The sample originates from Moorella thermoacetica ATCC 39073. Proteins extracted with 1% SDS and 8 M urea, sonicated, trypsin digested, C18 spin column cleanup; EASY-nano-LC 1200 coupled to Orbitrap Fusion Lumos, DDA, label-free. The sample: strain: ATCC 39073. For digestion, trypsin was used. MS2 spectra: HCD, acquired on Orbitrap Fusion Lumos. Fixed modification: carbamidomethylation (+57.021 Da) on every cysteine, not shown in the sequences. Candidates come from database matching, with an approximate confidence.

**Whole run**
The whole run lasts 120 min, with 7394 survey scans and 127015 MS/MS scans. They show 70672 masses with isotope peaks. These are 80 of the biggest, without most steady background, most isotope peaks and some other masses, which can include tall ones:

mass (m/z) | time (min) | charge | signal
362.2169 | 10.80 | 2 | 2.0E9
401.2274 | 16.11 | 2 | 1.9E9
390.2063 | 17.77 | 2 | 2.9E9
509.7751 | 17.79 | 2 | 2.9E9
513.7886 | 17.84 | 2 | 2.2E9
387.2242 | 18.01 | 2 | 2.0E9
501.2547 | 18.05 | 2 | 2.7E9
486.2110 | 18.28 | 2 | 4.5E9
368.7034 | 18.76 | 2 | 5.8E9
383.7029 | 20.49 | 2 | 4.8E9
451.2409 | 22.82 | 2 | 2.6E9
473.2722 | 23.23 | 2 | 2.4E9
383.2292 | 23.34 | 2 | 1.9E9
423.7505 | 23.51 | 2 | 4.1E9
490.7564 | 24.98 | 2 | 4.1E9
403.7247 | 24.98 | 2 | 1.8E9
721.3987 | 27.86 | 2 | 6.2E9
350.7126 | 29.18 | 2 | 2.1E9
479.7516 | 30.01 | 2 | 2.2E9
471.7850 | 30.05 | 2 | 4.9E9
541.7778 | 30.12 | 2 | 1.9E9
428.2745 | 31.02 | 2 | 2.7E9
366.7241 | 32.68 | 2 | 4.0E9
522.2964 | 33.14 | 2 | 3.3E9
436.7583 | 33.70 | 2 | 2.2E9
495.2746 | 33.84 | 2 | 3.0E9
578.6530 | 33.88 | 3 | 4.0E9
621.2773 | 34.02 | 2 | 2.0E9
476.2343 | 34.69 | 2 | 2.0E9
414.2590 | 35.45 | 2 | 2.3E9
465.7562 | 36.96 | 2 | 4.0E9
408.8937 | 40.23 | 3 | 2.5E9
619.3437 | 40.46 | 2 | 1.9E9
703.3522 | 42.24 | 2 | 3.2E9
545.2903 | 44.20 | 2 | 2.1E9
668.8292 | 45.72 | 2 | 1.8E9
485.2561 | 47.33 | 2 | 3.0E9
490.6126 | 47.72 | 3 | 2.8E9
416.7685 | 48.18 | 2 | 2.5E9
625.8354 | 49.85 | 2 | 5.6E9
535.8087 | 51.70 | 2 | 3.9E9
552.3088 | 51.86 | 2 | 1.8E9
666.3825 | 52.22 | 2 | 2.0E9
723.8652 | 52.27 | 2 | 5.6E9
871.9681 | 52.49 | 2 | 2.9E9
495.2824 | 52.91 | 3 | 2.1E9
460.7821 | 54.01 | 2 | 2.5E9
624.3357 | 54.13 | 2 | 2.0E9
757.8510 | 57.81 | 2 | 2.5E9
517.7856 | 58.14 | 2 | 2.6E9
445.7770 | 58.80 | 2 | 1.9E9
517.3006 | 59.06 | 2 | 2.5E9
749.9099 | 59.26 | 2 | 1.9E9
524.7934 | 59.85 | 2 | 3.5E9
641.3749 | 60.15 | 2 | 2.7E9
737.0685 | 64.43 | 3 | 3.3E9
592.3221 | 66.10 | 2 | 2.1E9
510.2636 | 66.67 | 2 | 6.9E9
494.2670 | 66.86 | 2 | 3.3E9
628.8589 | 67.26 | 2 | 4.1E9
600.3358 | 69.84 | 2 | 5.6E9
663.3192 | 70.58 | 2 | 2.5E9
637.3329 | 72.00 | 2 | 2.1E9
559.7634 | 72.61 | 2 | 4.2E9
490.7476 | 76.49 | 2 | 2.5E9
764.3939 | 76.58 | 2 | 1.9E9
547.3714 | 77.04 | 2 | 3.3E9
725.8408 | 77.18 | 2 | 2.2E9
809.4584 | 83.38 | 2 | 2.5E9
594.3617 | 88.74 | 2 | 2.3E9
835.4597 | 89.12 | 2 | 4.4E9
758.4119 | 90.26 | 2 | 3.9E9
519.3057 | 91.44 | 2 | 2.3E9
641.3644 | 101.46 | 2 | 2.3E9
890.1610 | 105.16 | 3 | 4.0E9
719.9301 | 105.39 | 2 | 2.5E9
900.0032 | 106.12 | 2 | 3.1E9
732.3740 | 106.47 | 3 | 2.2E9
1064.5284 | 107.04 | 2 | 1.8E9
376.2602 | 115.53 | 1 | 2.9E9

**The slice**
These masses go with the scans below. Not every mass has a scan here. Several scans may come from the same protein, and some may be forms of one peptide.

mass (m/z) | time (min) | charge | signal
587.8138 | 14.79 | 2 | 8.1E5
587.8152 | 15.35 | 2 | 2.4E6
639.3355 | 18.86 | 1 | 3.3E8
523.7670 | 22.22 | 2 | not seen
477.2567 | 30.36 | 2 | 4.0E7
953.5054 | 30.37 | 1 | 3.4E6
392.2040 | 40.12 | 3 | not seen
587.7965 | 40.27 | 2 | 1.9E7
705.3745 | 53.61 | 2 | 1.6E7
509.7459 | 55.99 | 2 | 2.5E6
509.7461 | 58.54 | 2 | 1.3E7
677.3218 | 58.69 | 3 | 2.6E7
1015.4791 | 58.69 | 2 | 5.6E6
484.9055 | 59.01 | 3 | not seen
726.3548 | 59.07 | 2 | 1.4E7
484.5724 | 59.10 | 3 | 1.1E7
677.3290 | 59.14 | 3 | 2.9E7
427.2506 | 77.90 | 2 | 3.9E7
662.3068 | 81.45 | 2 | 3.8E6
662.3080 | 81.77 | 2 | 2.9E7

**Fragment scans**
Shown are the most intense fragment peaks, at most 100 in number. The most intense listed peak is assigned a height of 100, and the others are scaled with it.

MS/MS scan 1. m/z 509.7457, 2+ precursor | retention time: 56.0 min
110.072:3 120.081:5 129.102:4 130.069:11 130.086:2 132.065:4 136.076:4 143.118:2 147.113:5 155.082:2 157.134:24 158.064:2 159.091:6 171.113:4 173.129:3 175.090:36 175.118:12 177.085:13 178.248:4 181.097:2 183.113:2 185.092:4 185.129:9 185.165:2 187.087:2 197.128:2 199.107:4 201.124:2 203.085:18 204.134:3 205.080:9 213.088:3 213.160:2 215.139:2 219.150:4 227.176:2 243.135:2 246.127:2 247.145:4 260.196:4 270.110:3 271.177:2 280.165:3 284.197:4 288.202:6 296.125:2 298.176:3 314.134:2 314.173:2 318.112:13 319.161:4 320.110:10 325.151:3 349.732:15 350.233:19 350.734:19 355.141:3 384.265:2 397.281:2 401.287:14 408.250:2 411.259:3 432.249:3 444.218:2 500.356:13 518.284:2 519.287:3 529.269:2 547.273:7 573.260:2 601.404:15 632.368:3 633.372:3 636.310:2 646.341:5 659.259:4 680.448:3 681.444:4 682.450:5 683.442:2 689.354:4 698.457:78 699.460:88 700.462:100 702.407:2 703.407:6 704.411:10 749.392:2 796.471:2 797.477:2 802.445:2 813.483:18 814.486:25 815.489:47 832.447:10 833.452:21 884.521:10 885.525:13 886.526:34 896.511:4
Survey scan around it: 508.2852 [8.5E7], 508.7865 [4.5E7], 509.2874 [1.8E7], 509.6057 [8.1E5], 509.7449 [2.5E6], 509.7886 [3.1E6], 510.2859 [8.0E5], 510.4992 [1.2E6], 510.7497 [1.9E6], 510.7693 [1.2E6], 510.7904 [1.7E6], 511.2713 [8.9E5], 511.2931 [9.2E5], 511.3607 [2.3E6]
Call: EGWVDLDGK
Confidence: 90%
Fragment matches:
m/z 547.273: y5
m/z 159.091: Imm-W
m/z 646.341: y6
m/z 147.113: y1
m/z 319.161: y3
m/z 129.102: y1-H2O
m/z 432.249: y4
m/z 204.134: y2
m/z 355.141: b3-H2O
m/z 130.086: y1-NH3
Looks chimeric with: MADPTVILR, 2+, precursor 508.28. Ions: y1 175.118, b2 203.085, y2 288.202, b3 318.112, y3 401.287, y4 500.356, y5 601.404, y6 698.457, y7 813.483, y8 884.521

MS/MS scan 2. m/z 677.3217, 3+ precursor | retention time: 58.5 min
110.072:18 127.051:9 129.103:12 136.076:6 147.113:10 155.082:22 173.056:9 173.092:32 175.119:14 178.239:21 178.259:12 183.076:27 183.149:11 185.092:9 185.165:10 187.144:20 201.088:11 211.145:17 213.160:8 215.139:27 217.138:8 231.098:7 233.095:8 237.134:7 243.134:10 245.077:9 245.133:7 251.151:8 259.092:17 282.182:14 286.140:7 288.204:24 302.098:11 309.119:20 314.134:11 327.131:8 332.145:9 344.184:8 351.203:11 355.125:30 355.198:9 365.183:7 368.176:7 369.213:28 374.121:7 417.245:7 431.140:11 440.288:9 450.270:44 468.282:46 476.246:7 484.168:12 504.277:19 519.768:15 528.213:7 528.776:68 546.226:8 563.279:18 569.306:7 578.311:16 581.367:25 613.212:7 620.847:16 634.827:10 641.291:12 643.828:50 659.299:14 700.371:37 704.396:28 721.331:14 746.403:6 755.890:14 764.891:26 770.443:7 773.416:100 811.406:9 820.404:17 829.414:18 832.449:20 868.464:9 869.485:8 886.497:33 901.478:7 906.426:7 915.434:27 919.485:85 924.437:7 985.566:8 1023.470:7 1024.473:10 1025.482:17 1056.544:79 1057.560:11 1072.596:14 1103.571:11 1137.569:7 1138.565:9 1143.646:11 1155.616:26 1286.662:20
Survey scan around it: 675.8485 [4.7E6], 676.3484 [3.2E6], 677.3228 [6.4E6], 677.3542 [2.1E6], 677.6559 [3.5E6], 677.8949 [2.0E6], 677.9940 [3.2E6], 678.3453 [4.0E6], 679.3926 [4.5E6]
Call: EAGDEEIMVHSQSISELR
Confidence: 99%
Fragment matches:
m/z 919.485: y8
m/z 1056.544: y9
m/z 528.776: y9++
m/z 643.828: y11++
m/z 700.371: y12++
m/z 173.092: a2
m/z 355.125: b4-H2O
m/z 704.396: y6
m/z 183.076: b2-H2O
m/z 215.139: internal-EI-CO
m/z 915.434: y16++
m/z 764.891: y13++
m/z 1155.616: y10
m/z 288.204: y2
m/z 832.449: y7
m/z 1286.662: y11
m/z 504.277: y4
m/z 110.072: Imm-H
m/z 829.414: y14++
m/z 259.092: internal-EE
m/z 820.404: y14-H2O++
m/z 578.311: y10++
m/z 519.768: y9-H2O++
m/z 755.890: y13-H2O++
m/z 175.119: y1
m/z 484.168: b5-H2O
m/z 302.098: internal-GDE
m/z 431.140: internal-GDEE
m/z 201.088: b2
m/z 634.827: y11-H2O++
m/z 243.134: internal-EI
m/z 245.077: internal-DE
m/z 173.056: internal-GD
m/z 217.138: internal-IM-CO
m/z 344.184: y6-NH3++
m/z 368.176: internal-MVH
m/z 245.133: internal-IM
m/z 906.426: y16-H2O++
m/z 237.134: internal-VH
m/z 374.121: internal-DEE
m/z 613.212: b6-H2O
m/z 231.098: internal-EE-CO
m/z 901.478: y8-H2O
m/z 417.245: y3
m/z 569.306: y10-H2O++

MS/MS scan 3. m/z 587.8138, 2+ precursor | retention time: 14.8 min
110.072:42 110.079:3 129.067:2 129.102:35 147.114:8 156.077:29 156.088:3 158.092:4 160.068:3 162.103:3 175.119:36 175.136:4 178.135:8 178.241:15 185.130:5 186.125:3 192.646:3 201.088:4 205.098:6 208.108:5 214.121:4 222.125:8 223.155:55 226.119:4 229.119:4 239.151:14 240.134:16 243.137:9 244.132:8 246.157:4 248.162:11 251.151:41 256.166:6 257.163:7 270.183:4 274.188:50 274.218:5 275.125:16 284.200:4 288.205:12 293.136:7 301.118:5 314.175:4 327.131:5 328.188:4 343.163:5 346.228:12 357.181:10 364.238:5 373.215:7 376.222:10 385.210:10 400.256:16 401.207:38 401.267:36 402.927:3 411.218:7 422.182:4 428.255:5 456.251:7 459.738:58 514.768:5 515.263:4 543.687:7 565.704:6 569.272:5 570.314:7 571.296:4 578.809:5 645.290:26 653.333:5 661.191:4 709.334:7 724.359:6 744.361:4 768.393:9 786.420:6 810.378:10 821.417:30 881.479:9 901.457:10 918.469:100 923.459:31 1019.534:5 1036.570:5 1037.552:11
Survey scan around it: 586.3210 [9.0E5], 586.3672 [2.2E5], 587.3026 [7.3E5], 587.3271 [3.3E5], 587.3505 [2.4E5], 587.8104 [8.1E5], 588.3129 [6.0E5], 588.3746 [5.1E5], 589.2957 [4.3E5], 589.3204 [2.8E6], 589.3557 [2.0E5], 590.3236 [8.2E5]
Call: KQPPATYDVR
Confidence: 99%
Fragment matches:
m/z 918.469: y8
m/z 459.738: y8++
m/z 274.188: y2
m/z 175.119: y1
m/z 821.417: y7
m/z 645.290: internal-PPATYD
m/z 240.134: b2-NH3
m/z 239.151: b2-H2O
m/z 901.457: b8
m/z 768.393: b7-H2O
m/z 411.218: y7++
m/z 257.163: b2
m/z 724.359: y6
m/z 786.420: b7
m/z 514.768: y9-H2O++
m/z 653.333: y5
m/z 578.809: p-H2O++
m/z 515.263: y9-NH3++
m/z 158.092: y1-NH3

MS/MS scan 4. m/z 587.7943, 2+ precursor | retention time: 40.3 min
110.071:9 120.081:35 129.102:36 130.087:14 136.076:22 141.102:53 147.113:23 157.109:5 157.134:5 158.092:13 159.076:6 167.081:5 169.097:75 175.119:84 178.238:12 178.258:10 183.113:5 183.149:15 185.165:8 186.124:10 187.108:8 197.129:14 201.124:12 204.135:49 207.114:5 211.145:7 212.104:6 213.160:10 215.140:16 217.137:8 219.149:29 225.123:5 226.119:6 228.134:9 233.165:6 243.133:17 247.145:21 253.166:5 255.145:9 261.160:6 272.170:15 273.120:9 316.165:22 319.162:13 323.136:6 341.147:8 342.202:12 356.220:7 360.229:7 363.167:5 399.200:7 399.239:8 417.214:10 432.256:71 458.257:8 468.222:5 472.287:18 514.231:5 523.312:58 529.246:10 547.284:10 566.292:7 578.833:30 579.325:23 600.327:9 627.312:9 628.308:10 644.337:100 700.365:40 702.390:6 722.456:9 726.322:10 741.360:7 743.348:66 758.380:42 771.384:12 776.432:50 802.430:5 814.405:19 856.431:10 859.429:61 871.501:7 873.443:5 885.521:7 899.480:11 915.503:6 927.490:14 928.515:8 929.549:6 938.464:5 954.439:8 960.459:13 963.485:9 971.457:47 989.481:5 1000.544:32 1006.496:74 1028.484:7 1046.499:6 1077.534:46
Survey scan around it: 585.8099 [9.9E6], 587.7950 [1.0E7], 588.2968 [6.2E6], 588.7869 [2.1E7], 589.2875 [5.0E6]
Relative to scan 1, the neutral mass is about 156.10 Da heavier. Recurring here: that scan's y1, y2 and y3.
Call: REGWVDLDGK
Confidence: 95%
Fragment matches:
m/z 743.348: b6
m/z 204.135: y2
m/z 971.457: b8
m/z 129.102: y1-H2O
m/z 147.113: y1
m/z 814.405: y7-H2O
m/z 130.087: y1-NH3
m/z 319.162: y3
m/z 856.431: b7
m/z 186.124: y2-H2O
m/z 529.246: b4
m/z 726.322: b6-NH3
m/z 187.108: y2-NH3
m/z 954.439: b8-NH3
m/z 1028.484: b9
m/z 363.167: b6-H2O++
Looks chimeric with: PAFTNPDGSLR, 2+, precursor 587.80. Ions: b2 169.097, y1 175.119, b3 316.165, b4 417.214, y4 432.256, y5 547.284, b6 628.308, y6 644.337, y7 758.380, y8 859.429, y9 1006.496, y10 1077.534

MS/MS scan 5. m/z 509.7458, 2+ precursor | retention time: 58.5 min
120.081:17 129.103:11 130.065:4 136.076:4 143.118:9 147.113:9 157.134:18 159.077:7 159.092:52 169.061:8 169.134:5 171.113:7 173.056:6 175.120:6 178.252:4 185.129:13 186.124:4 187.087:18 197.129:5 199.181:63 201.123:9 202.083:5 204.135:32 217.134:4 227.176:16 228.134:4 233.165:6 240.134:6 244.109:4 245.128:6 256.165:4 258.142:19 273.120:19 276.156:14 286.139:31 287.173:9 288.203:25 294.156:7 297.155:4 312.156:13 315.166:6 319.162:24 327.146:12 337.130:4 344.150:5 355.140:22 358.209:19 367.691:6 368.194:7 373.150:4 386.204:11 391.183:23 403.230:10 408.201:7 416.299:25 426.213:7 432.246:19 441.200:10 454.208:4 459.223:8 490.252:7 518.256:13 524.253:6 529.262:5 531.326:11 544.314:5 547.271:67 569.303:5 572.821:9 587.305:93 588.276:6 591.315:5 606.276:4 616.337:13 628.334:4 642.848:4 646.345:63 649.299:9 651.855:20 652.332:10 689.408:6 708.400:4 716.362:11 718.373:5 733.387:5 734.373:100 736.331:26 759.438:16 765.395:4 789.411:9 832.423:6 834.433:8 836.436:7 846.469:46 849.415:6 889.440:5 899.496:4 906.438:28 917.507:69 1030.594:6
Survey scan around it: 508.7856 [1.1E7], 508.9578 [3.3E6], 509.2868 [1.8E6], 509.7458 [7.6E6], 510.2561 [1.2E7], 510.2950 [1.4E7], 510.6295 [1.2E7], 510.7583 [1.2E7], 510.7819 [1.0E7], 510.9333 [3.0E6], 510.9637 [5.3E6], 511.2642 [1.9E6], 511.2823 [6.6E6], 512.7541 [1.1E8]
The same precursor as scan 1, but 3 min later. Recurring here: scan 1's y1, y2, y3, y4, y5 and y6.
Call: EGWVDLDGK
Confidence: 99%
Fragment matches:
m/z 547.271: y5
m/z 646.345: y6
m/z 159.092: Imm-W
m/z 204.135: y2
m/z 286.139: internal-LDG
m/z 319.162: y3
m/z 355.140: b3-H2O
m/z 432.246: y4
m/z 129.103: y1-H2O
m/z 147.113: y1
m/z 169.061: b2-H2O
m/z 408.201: y7-NH3++
m/z 159.077: a2
m/z 832.423: y7
m/z 315.166: y6-NH3++
m/z 889.440: y8
m/z 529.262: y5-H2O
m/z 373.150: b3
m/z 454.208: b4-H2O
m/z 628.334: y6-H2O
m/z 186.124: y2-H2O
Looks chimeric with: IGLSMDDLR, 2+, precursor 510.26. Ions: b2 171.113, y1 175.120, y2 288.203, y3 403.230, y4 518.256, y5 649.299, y6 736.331, y7 849.415, y8 906.438

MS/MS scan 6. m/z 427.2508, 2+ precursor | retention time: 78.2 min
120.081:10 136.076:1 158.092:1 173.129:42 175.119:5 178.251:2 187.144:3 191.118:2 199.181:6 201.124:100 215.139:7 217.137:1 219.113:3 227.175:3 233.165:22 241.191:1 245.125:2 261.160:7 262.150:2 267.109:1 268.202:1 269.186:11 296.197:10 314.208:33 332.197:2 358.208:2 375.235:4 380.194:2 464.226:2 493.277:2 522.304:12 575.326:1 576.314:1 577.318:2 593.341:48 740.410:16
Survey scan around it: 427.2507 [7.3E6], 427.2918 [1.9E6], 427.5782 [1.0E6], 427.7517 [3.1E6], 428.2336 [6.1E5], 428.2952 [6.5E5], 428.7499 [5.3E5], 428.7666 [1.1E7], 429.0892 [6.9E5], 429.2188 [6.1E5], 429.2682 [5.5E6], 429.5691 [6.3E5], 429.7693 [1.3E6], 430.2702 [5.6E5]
Call: LFAFLSR
Confidence: 99%
Fragment matches:
m/z 593.341: y5
m/z 233.165: a2
m/z 740.410: y6
m/z 522.304: y4
m/z 120.081: Imm-F
m/z 261.160: b2
m/z 175.119: y1
m/z 375.235: y3
m/z 245.125: y2-NH3
m/z 332.197: b3
m/z 358.208: y3-NH3
m/z 262.150: y2
m/z 575.326: y5-H2O
m/z 158.092: y1-NH3
m/z 576.314: y5-NH3

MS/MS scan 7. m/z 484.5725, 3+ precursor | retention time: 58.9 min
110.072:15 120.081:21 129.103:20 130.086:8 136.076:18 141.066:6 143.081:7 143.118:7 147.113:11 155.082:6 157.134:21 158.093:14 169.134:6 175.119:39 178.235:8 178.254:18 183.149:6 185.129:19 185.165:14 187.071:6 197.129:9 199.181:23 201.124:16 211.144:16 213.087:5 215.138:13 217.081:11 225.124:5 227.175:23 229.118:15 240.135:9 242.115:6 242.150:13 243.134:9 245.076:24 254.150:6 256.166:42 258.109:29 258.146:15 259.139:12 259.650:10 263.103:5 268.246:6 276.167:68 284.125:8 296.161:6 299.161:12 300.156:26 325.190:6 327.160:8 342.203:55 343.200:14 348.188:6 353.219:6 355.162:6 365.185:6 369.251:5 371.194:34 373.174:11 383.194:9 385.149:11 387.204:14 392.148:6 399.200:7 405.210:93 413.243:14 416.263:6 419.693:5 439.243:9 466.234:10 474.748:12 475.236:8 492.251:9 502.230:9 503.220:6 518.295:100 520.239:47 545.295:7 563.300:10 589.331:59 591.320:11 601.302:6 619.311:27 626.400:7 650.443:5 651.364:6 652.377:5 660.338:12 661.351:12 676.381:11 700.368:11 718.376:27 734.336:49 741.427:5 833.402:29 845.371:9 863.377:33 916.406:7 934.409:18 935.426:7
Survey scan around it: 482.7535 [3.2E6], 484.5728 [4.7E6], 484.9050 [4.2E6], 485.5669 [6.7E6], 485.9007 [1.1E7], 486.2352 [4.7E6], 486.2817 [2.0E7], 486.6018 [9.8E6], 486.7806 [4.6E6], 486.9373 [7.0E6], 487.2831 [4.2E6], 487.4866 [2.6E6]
Call: KEDFVDEALETR
Confidence: 99%
Fragment matches:
m/z 518.295: y4
m/z 405.210: y3
m/z 276.167: y2
m/z 589.331: y5
m/z 734.336: b6
m/z 520.239: b4
m/z 175.119: y1
m/z 863.377: b7
m/z 833.402: y7
m/z 619.311: b5
m/z 718.376: y6
m/z 245.076: internal-ED
m/z 120.081: Imm-F
m/z 157.134: internal-AL-CO
m/z 185.129: internal-AL
m/z 934.409: b8
m/z 258.146: b2
m/z 387.204: y3-H2O
m/z 158.093: y1-NH3
m/z 215.138: internal-LE-CO
m/z 259.139: y2-NH3
m/z 373.174: b3
m/z 217.081: internal-ED-CO
m/z 700.368: y6-H2O
m/z 259.650: y4++
m/z 243.134: internal-LE
m/z 502.230: b4-H2O
m/z 845.371: b7-H2O
m/z 240.135: b2-H2O
m/z 916.406: b8-H2O
m/z 355.162: b3-H2O
m/z 601.302: b5-H2O
m/z 392.148: internal-EDF
m/z 503.220: b4-NH3
m/z 225.124: internal-LE-H2O
m/z 263.103: internal-DF

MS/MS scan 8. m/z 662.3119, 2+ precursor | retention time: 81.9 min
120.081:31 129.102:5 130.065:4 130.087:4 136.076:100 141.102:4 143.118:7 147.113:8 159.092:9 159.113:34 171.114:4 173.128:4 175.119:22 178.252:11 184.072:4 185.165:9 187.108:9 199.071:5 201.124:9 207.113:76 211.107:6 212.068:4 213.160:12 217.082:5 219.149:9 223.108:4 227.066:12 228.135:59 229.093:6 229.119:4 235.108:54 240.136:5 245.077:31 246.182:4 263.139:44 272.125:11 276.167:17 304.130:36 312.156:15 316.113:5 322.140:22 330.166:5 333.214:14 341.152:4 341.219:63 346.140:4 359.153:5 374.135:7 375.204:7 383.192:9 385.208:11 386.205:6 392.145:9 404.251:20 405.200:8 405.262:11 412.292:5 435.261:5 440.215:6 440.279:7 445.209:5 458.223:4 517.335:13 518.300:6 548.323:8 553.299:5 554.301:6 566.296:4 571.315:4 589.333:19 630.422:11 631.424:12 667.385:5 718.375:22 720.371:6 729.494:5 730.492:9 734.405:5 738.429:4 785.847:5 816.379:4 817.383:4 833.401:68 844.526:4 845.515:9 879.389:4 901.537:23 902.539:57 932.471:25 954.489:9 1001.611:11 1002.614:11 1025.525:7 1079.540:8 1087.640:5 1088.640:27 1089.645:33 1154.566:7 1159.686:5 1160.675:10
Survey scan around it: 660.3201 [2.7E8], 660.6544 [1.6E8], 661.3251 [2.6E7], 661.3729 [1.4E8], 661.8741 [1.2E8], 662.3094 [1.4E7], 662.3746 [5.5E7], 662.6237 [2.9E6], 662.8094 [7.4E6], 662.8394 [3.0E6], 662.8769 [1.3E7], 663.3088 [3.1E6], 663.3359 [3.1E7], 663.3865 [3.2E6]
Compared with scan 7, this peptide measures about 128.09 Da lighter. The peaks in common include that scan's y1, y2, y4, y5, y6 and y7. Shifted by that mass: scan 7's b4 to 392.145 (b3 here).
Call: EDFVDEALETR
Confidence: 90%
Fragment matches:
m/z 833.401: y7
m/z 120.081: Imm-F
m/z 245.077: b2
m/z 932.471: y8
m/z 175.119: y1
m/z 718.375: y6
m/z 589.333: y5
m/z 276.167: y2
m/z 227.066: b2-H2O
m/z 392.145: b3
m/z 1079.540: y9
m/z 374.135: b3-H2O
m/z 518.300: y4
m/z 217.082: a2
m/z 316.113: internal-DEA
m/z 458.223: y8-NH3++
m/z 816.379: y7-NH3
Looks chimeric with: YASVGDVIIASVK, 2+, precursor 661.37. Ions: y1 147.113, b2 235.108, y2 246.182, b3 322.140, y3 333.214, y4 404.251, y5 517.335, y6 630.422, y9 901.537, y11 1087.640

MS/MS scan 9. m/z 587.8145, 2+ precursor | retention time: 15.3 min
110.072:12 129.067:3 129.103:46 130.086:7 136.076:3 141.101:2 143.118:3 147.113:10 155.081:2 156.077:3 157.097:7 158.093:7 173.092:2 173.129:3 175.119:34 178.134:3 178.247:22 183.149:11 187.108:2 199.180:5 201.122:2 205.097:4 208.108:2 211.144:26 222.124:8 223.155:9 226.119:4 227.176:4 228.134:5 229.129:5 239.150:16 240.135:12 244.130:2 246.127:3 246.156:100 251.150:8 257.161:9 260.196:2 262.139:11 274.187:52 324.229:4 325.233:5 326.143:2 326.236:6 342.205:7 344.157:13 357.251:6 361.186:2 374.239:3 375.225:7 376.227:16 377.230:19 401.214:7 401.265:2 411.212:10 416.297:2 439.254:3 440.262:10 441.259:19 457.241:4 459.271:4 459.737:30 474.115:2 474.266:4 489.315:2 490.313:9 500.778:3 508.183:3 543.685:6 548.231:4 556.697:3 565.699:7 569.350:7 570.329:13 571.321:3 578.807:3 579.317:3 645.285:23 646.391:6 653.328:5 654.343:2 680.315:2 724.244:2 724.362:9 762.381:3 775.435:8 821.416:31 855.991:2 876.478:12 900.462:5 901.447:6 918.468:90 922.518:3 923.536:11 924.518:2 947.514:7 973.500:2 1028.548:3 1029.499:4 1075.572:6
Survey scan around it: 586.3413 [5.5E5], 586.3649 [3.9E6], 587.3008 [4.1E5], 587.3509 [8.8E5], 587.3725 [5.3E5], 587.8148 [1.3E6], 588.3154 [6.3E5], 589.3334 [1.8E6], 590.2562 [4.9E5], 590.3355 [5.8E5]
The same precursor as scan 3 and at about the same time. Recurring here: scan 3's y1, y2, y5, y6, y7, y7++, y8 and y8++.
Call: KQPPATYDVR
Confidence: 99%
Fragment matches:
m/z 918.468: y8
m/z 274.187: y2
m/z 175.119: y1
m/z 821.416: y7
m/z 459.737: y8++
m/z 645.285: internal-PPATYD
m/z 239.150: b2-H2O
m/z 240.135: b2-NH3
m/z 411.212: y7++
m/z 257.161: b2
m/z 724.362: y6
m/z 158.093: y1-NH3
m/z 901.447: b8
m/z 900.462: y8-H2O
m/z 653.328: y5
m/z 1029.499: y9-NH3
m/z 578.807: p-H2O++
m/z 136.076: Imm-Y

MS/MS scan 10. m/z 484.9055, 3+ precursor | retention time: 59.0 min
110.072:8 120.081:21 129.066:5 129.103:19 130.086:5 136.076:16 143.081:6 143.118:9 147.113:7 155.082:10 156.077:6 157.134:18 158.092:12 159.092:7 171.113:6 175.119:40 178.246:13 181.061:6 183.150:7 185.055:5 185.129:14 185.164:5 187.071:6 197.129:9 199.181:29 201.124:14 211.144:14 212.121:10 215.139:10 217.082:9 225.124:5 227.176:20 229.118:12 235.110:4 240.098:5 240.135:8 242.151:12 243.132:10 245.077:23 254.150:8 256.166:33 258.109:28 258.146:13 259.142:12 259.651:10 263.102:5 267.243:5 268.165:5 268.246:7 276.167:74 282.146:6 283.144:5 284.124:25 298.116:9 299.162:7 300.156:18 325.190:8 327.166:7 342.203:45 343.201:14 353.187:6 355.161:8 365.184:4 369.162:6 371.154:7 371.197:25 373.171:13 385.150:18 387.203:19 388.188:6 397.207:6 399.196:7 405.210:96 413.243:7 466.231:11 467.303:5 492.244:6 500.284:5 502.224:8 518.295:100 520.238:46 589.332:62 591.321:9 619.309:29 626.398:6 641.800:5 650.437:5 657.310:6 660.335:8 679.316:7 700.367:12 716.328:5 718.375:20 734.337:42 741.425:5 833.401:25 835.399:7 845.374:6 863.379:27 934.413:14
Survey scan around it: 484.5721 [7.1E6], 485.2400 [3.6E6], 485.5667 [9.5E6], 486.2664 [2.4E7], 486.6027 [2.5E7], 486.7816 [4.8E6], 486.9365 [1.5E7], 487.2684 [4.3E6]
Call: KEDFVDEALETR with an M+1 precursor
Confidence: 99%
Fragment matches:
m/z 518.295: y4
m/z 405.210: y3
m/z 276.167: y2
m/z 589.332: y5
m/z 520.238: b4
m/z 734.337: b6
m/z 175.119: y1
m/z 619.309: b5
m/z 863.379: b7
m/z 833.401: y7
m/z 245.077: internal-ED
m/z 120.081: Imm-F
m/z 718.375: y6
m/z 387.203: y3-H2O
m/z 157.134: internal-AL-CO
m/z 185.129: internal-AL
m/z 934.413: b8
m/z 373.171: b3
m/z 258.146: b2
m/z 259.142: y2-NH3
m/z 158.092: y1-NH3
m/z 700.367: y6-H2O
m/z 243.132: internal-LE
m/z 259.651: y4++
m/z 215.139: internal-LE-CO
m/z 217.082: internal-ED-CO
m/z 240.135: b2-H2O
m/z 355.161: b3-H2O
m/z 845.374: b7-H2O
m/z 492.244: a4
m/z 225.124: internal-LE-H2O
m/z 500.284: y4-H2O
m/z 716.328: b6-H2O
m/z 263.102: internal-DF
m/z 235.110: internal-DF-CO

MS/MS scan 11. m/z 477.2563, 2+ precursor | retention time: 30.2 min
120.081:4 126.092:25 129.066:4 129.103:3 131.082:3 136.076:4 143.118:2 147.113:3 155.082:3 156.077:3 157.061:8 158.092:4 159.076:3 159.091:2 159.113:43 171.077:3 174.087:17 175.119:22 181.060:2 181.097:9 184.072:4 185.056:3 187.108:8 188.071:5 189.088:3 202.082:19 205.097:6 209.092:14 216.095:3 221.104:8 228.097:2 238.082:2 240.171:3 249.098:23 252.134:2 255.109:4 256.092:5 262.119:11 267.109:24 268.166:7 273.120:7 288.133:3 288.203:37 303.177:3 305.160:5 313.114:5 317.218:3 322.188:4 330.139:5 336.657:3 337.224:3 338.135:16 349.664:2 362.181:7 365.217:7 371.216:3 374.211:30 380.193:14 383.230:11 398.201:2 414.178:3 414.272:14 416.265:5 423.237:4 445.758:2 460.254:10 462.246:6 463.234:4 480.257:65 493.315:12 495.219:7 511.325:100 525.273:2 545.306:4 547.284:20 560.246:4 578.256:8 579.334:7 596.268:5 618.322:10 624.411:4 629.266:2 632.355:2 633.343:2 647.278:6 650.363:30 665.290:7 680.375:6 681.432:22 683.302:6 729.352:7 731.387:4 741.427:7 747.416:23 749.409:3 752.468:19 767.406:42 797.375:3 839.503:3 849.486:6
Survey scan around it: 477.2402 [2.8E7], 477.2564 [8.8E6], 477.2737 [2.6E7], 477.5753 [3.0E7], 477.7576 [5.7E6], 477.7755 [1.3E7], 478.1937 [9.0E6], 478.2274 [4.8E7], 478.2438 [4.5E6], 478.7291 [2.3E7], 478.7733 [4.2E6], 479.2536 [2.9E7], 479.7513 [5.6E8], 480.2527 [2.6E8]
Call: SVSTYLQR
Confidence: 90%
Fragment matches:
m/z 159.113: a2
m/z 767.406: y6
m/z 175.119: y1
m/z 187.108: b2
m/z 579.334: y4
m/z 680.375: y5
m/z 416.265: y3
m/z 158.092: y1-NH3
m/z 136.076: Imm-Y
m/z 303.177: y2

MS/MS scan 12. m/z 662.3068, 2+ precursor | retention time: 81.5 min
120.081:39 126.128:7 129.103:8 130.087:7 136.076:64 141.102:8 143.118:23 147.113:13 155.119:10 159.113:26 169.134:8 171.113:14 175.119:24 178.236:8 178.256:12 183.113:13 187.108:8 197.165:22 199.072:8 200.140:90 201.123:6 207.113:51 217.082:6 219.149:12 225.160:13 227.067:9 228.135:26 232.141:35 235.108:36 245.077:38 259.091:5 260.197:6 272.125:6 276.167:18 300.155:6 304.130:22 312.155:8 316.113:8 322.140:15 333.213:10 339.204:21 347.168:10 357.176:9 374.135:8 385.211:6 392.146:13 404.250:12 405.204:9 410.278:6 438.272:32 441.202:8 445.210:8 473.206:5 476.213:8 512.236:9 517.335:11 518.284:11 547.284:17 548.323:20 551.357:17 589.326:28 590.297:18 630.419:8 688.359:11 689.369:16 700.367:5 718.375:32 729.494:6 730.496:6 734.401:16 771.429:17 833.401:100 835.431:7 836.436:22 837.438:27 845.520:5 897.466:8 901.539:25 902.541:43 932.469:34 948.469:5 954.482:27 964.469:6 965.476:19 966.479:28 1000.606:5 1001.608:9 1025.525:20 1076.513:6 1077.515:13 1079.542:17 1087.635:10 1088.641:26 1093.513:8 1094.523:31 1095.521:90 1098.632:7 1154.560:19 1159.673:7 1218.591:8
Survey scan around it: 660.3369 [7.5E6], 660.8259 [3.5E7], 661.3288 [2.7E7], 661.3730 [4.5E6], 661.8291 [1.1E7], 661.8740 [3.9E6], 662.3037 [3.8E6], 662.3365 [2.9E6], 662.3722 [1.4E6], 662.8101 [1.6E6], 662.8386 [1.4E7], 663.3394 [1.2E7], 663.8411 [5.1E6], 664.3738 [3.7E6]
The same precursor as scan 8 and at about the same time. Recurring here: scan 8's b3, y1, y2, y5, y6, y7, y8 and y9.
Call: EDFVDEALETR
Confidence: 99%
Fragment matches:
m/z 833.401: y7
m/z 120.081: Imm-F
m/z 245.077: b2
m/z 932.469: y8
m/z 718.375: y6
m/z 589.326: y5
m/z 175.119: y1
m/z 276.167: y2
m/z 1079.542: y9
m/z 392.146: b3
m/z 227.067: b2-H2O
m/z 374.135: b3-H2O
m/z 316.113: internal-DEA
m/z 217.082: a2
m/z 700.367: y6-H2O
m/z 473.206: b4-H2O
Looks chimeric with: YASVGDVIIASVK, 2+, precursor 661.37. Ions: y1 147.113, b2 235.108, b3 322.140, y3 333.213, y4 404.250, y5 517.335, y6 630.419, y9 901.539, y10 1000.606, y11 1087.635

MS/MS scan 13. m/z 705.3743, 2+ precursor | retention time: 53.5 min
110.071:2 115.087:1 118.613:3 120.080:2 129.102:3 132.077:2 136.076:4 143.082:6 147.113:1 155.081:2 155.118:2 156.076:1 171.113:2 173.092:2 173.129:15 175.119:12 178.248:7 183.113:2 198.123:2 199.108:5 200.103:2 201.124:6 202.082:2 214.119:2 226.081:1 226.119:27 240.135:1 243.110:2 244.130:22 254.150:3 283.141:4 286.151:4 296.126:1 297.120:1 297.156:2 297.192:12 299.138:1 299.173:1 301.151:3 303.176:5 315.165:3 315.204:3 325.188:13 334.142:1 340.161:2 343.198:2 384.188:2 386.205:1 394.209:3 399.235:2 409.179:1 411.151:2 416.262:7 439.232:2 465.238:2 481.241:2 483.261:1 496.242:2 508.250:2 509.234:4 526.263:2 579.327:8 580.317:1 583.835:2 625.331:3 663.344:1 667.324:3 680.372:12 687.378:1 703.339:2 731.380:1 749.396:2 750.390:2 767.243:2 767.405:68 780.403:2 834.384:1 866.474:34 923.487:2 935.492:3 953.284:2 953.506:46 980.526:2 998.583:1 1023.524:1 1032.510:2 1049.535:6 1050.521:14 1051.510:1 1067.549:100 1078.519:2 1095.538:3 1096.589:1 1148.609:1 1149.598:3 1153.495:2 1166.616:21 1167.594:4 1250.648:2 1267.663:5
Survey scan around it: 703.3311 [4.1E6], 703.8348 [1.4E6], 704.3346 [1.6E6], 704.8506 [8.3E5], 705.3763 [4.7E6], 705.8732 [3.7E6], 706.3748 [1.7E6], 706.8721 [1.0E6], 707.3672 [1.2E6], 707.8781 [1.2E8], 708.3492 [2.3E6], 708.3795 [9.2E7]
Relative to scan 11, the neutral mass is about 456.24 Da heavier. Shared peaks include that scan's y1, y2, y3, y4, y5 and y6.
Call: AATVNSVSTYLQR
Confidence: 99%
Fragment matches:
m/z 1067.549: y9
m/z 767.405: y6
m/z 953.506: y8
m/z 866.474: y7
m/z 226.119: b3-H2O
m/z 244.130: b3
m/z 1166.616: y10
m/z 173.129: internal-TV-CO
m/z 1050.521: y9-NH3
m/z 325.188: b4-H2O
m/z 680.372: y5
m/z 175.119: y1
m/z 579.327: y4
m/z 416.262: y3
m/z 1049.535: y9-H2O
m/z 201.124: internal-TV
m/z 143.082: b2
m/z 1267.663: y11
m/z 303.176: y2
m/z 283.141: internal-VNS-H2O
m/z 136.076: Imm-Y
m/z 286.151: y2-NH3
m/z 1149.598: y10-NH3
m/z 315.165: internal-TVN
m/z 301.151: internal-VNS
m/z 625.331: b7-H2O
m/z 315.204: a4
m/z 935.492: y8-H2O
m/z 214.119: internal-VN
m/z 343.198: b4
m/z 173.092: internal-AT
m/z 465.238: internal-STYL
m/z 202.082: internal-NS
m/z 526.263: b6-H2O
m/z 749.396: y6-H2O
m/z 439.232: b5-H2O
m/z 399.235: y3-NH3
m/z 183.113: internal-TV-H2O
m/z 297.156: internal-TVN-H2O
m/z 155.081: internal-AT-H2O
m/z 1250.648: y11-NH3
m/z 663.344: y5-NH3
m/z 1148.609: y10-H2O
m/z 386.205: internal-ATVN
m/z 115.087: a2

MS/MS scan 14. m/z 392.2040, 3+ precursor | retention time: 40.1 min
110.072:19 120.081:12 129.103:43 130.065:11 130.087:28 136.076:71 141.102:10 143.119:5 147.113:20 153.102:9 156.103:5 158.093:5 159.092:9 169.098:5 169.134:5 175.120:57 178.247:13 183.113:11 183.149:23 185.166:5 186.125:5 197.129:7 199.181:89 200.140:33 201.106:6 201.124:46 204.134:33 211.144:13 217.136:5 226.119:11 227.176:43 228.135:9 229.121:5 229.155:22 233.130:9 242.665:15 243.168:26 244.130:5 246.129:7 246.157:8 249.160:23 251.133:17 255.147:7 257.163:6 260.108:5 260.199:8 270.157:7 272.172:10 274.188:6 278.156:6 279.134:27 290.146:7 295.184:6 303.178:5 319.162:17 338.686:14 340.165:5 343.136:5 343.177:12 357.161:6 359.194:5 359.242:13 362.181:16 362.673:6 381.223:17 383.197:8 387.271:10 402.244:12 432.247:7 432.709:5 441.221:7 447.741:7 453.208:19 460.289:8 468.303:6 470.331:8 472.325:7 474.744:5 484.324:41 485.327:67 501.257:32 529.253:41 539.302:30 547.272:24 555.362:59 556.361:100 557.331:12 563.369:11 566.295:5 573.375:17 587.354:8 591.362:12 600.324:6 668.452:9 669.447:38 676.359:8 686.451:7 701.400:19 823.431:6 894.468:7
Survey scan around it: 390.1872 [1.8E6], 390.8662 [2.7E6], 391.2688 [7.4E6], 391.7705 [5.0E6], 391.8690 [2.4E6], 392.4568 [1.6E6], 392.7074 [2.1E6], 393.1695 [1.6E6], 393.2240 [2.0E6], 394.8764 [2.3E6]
Same neutral mass as scan 4, at another charge and at about the same time. Shared peaks include scan 4's b4, y1, y2 and y3.
Call: REGWVDLDGK
Confidence: 90%
Fragment matches:
m/z 129.103: y1-H2O
m/z 529.253: b4
m/z 204.134: y2
m/z 501.257: a4
m/z 130.087: y1-NH3
m/z 547.272: y5
m/z 147.113: y1
m/z 319.162: y3
m/z 343.177: b3
m/z 159.092: Imm-W
m/z 432.247: y4
m/z 186.125: y2-H2O
m/z 340.165: y9+++

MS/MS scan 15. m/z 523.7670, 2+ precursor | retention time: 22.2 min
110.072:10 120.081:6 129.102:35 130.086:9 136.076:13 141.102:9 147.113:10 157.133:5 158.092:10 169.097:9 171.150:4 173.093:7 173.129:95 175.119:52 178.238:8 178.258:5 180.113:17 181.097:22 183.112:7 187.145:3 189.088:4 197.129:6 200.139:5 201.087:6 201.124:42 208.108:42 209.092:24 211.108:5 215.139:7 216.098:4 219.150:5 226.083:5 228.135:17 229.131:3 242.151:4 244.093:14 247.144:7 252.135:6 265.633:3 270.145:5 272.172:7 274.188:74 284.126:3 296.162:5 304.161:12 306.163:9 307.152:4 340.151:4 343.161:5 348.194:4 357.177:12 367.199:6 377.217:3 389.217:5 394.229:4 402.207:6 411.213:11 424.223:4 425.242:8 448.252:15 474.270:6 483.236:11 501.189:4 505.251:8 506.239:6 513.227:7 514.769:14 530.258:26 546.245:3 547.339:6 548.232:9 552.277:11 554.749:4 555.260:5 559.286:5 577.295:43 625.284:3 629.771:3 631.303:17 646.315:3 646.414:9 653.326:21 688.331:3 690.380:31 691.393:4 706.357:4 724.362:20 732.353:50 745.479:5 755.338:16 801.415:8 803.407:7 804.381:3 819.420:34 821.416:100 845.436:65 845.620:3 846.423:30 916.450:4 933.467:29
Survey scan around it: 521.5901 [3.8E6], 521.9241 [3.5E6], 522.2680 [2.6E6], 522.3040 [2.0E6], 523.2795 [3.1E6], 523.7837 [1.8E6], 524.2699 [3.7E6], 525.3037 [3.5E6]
Against scan 3, the neutral mass is about 128.09 Da lighter. Shared peaks include scan 3's y1, y2, y5, y6, y7 and y7++.
Call: QPPATYDVR
Confidence: 99%
Fragment matches:
m/z 821.416: y7
m/z 274.188: y2
m/z 175.119: y1
m/z 208.108: b2-H2O
m/z 530.258: internal-PPATY
m/z 209.092: b2-NH3
m/z 653.326: y5
m/z 724.362: y6
m/z 755.338: b7-H2O
m/z 136.076: Imm-Y
m/z 552.277: y4
m/z 411.213: y7++
m/z 158.092: y1-NH3
m/z 548.232: internal-PATYD
m/z 803.407: y7-H2O
m/z 252.135: internal-PAT-H2O
m/z 367.199: internal-PPAT
m/z 402.207: y7-H2O++
m/z 270.145: internal-PAT
m/z 389.217: y3
m/z 706.357: y6-H2O
Looks chimeric with: INEIEATTR, 2+, precursor 523.78. Ions: b2 228.135, b3 357.177, y3 377.217, y4 448.252, y5 577.295, y6 690.380, y7 819.420, y8 933.467

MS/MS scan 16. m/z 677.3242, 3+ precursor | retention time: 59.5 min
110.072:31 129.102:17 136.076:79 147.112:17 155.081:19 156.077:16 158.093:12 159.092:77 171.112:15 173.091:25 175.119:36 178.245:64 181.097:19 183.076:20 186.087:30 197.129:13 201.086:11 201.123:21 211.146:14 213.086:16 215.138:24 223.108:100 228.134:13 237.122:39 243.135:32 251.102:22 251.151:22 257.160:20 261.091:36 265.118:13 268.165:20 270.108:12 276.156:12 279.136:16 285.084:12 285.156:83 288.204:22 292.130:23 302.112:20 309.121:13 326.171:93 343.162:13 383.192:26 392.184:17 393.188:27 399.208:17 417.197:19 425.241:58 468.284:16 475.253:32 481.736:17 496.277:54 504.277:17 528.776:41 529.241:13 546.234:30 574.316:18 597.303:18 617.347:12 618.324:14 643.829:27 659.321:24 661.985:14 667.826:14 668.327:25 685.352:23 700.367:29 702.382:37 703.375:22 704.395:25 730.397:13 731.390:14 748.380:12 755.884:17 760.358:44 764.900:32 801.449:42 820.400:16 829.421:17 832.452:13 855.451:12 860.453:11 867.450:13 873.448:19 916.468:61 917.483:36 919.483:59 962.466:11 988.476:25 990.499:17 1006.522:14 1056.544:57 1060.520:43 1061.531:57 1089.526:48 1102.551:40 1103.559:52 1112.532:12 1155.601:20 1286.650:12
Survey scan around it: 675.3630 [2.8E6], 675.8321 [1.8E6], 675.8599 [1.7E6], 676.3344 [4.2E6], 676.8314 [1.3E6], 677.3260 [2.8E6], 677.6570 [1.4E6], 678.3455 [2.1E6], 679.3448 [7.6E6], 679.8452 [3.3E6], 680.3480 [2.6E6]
The same precursor as scan 2. The peaks in common include that scan's y9, y9++, y10, y11, y11++, y12++, y13++ and y14++.
Call: EAGDEEIMVHSQSISELR
Confidence: 99%
Fragment matches:
m/z 919.483: y8
m/z 1056.544: y9
m/z 528.776: y9++
m/z 175.119: y1
m/z 764.900: y13++
m/z 110.072: Imm-H
m/z 700.367: y12++
m/z 643.829: y11++
m/z 704.395: y6
m/z 173.091: a2
m/z 288.204: y2
m/z 183.076: b2-H2O
m/z 1155.601: y10
m/z 829.421: y14++
m/z 504.277: y4
m/z 755.884: y13-H2O++
m/z 820.400: y14-H2O++
m/z 832.452: y7
m/z 1286.650: y11
m/z 158.093: y1-NH3
m/z 201.086: b2
Looks chimeric with: SYWDVQVAQEK, 2+, precursor 676.83. Ions: y1 147.112, b2 251.102, y2 276.156, y4 475.253, y5 574.316, y6 702.382, y7 801.449, y8 916.468, y9 1102.551

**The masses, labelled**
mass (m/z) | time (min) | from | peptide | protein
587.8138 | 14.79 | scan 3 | KQPPATYDVR | Uncharacterized protein (Q2RKM5)
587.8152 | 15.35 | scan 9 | KQPPATYDVR | Uncharacterized protein (Q2RKM5)
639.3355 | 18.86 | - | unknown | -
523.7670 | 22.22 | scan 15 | QPPATYDVR | Uncharacterized protein (Q2RKM5)
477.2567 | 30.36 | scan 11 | SVSTYLQR | Uncharacterized protein (Q2RKM5)
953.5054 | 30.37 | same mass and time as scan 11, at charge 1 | SVSTYLQR | Uncharacterized protein (Q2RKM5)
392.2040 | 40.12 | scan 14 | REGWVDLDGK | Uncharacterized protein (Q2RKM5)
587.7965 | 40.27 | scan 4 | REGWVDLDGK | Uncharacterized protein (Q2RKM5)
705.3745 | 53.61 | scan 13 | AATVNSVSTYLQR | Uncharacterized protein (Q2RKM5)
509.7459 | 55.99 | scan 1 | EGWVDLDGK | Uncharacterized protein (Q2RKM5)
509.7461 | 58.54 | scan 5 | EGWVDLDGK | Uncharacterized protein (Q2RKM5)
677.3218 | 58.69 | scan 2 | EAGDEEIMVHSQSISELR | Uncharacterized protein (Q2RKM5)
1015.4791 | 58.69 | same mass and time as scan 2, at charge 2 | EAGDEEIMVHSQSISELR | Uncharacterized protein (Q2RKM5)
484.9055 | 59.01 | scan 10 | KEDFVDEALETR with an M+1 precursor | Uncharacterized protein (Q2RKM5)
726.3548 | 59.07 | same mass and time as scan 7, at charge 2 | KEDFVDEALETR | Uncharacterized protein (Q2RKM5)
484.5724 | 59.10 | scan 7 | KEDFVDEALETR | Uncharacterized protein (Q2RKM5)
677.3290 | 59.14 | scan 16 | EAGDEEIMVHSQSISELR | Uncharacterized protein (Q2RKM5)
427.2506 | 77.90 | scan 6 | LFAFLSR | Uncharacterized protein (Q2RKM5)
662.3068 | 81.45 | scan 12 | EDFVDEALETR | Uncharacterized protein (Q2RKM5)
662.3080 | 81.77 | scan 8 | EDFVDEALETR | Uncharacterized protein (Q2RKM5)

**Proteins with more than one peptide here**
- Scans 1, 2, 3, 4, 5, 6, 7, 8, 9, 10, 11, 12, 13, 14, 15 and 16: 10 peptides of Uncharacterized protein (Moth_0695, Q2RKM5). These scans cover residues 16-34, 80-97, 121-130, 141-153 and 156-165 of its 182 residues.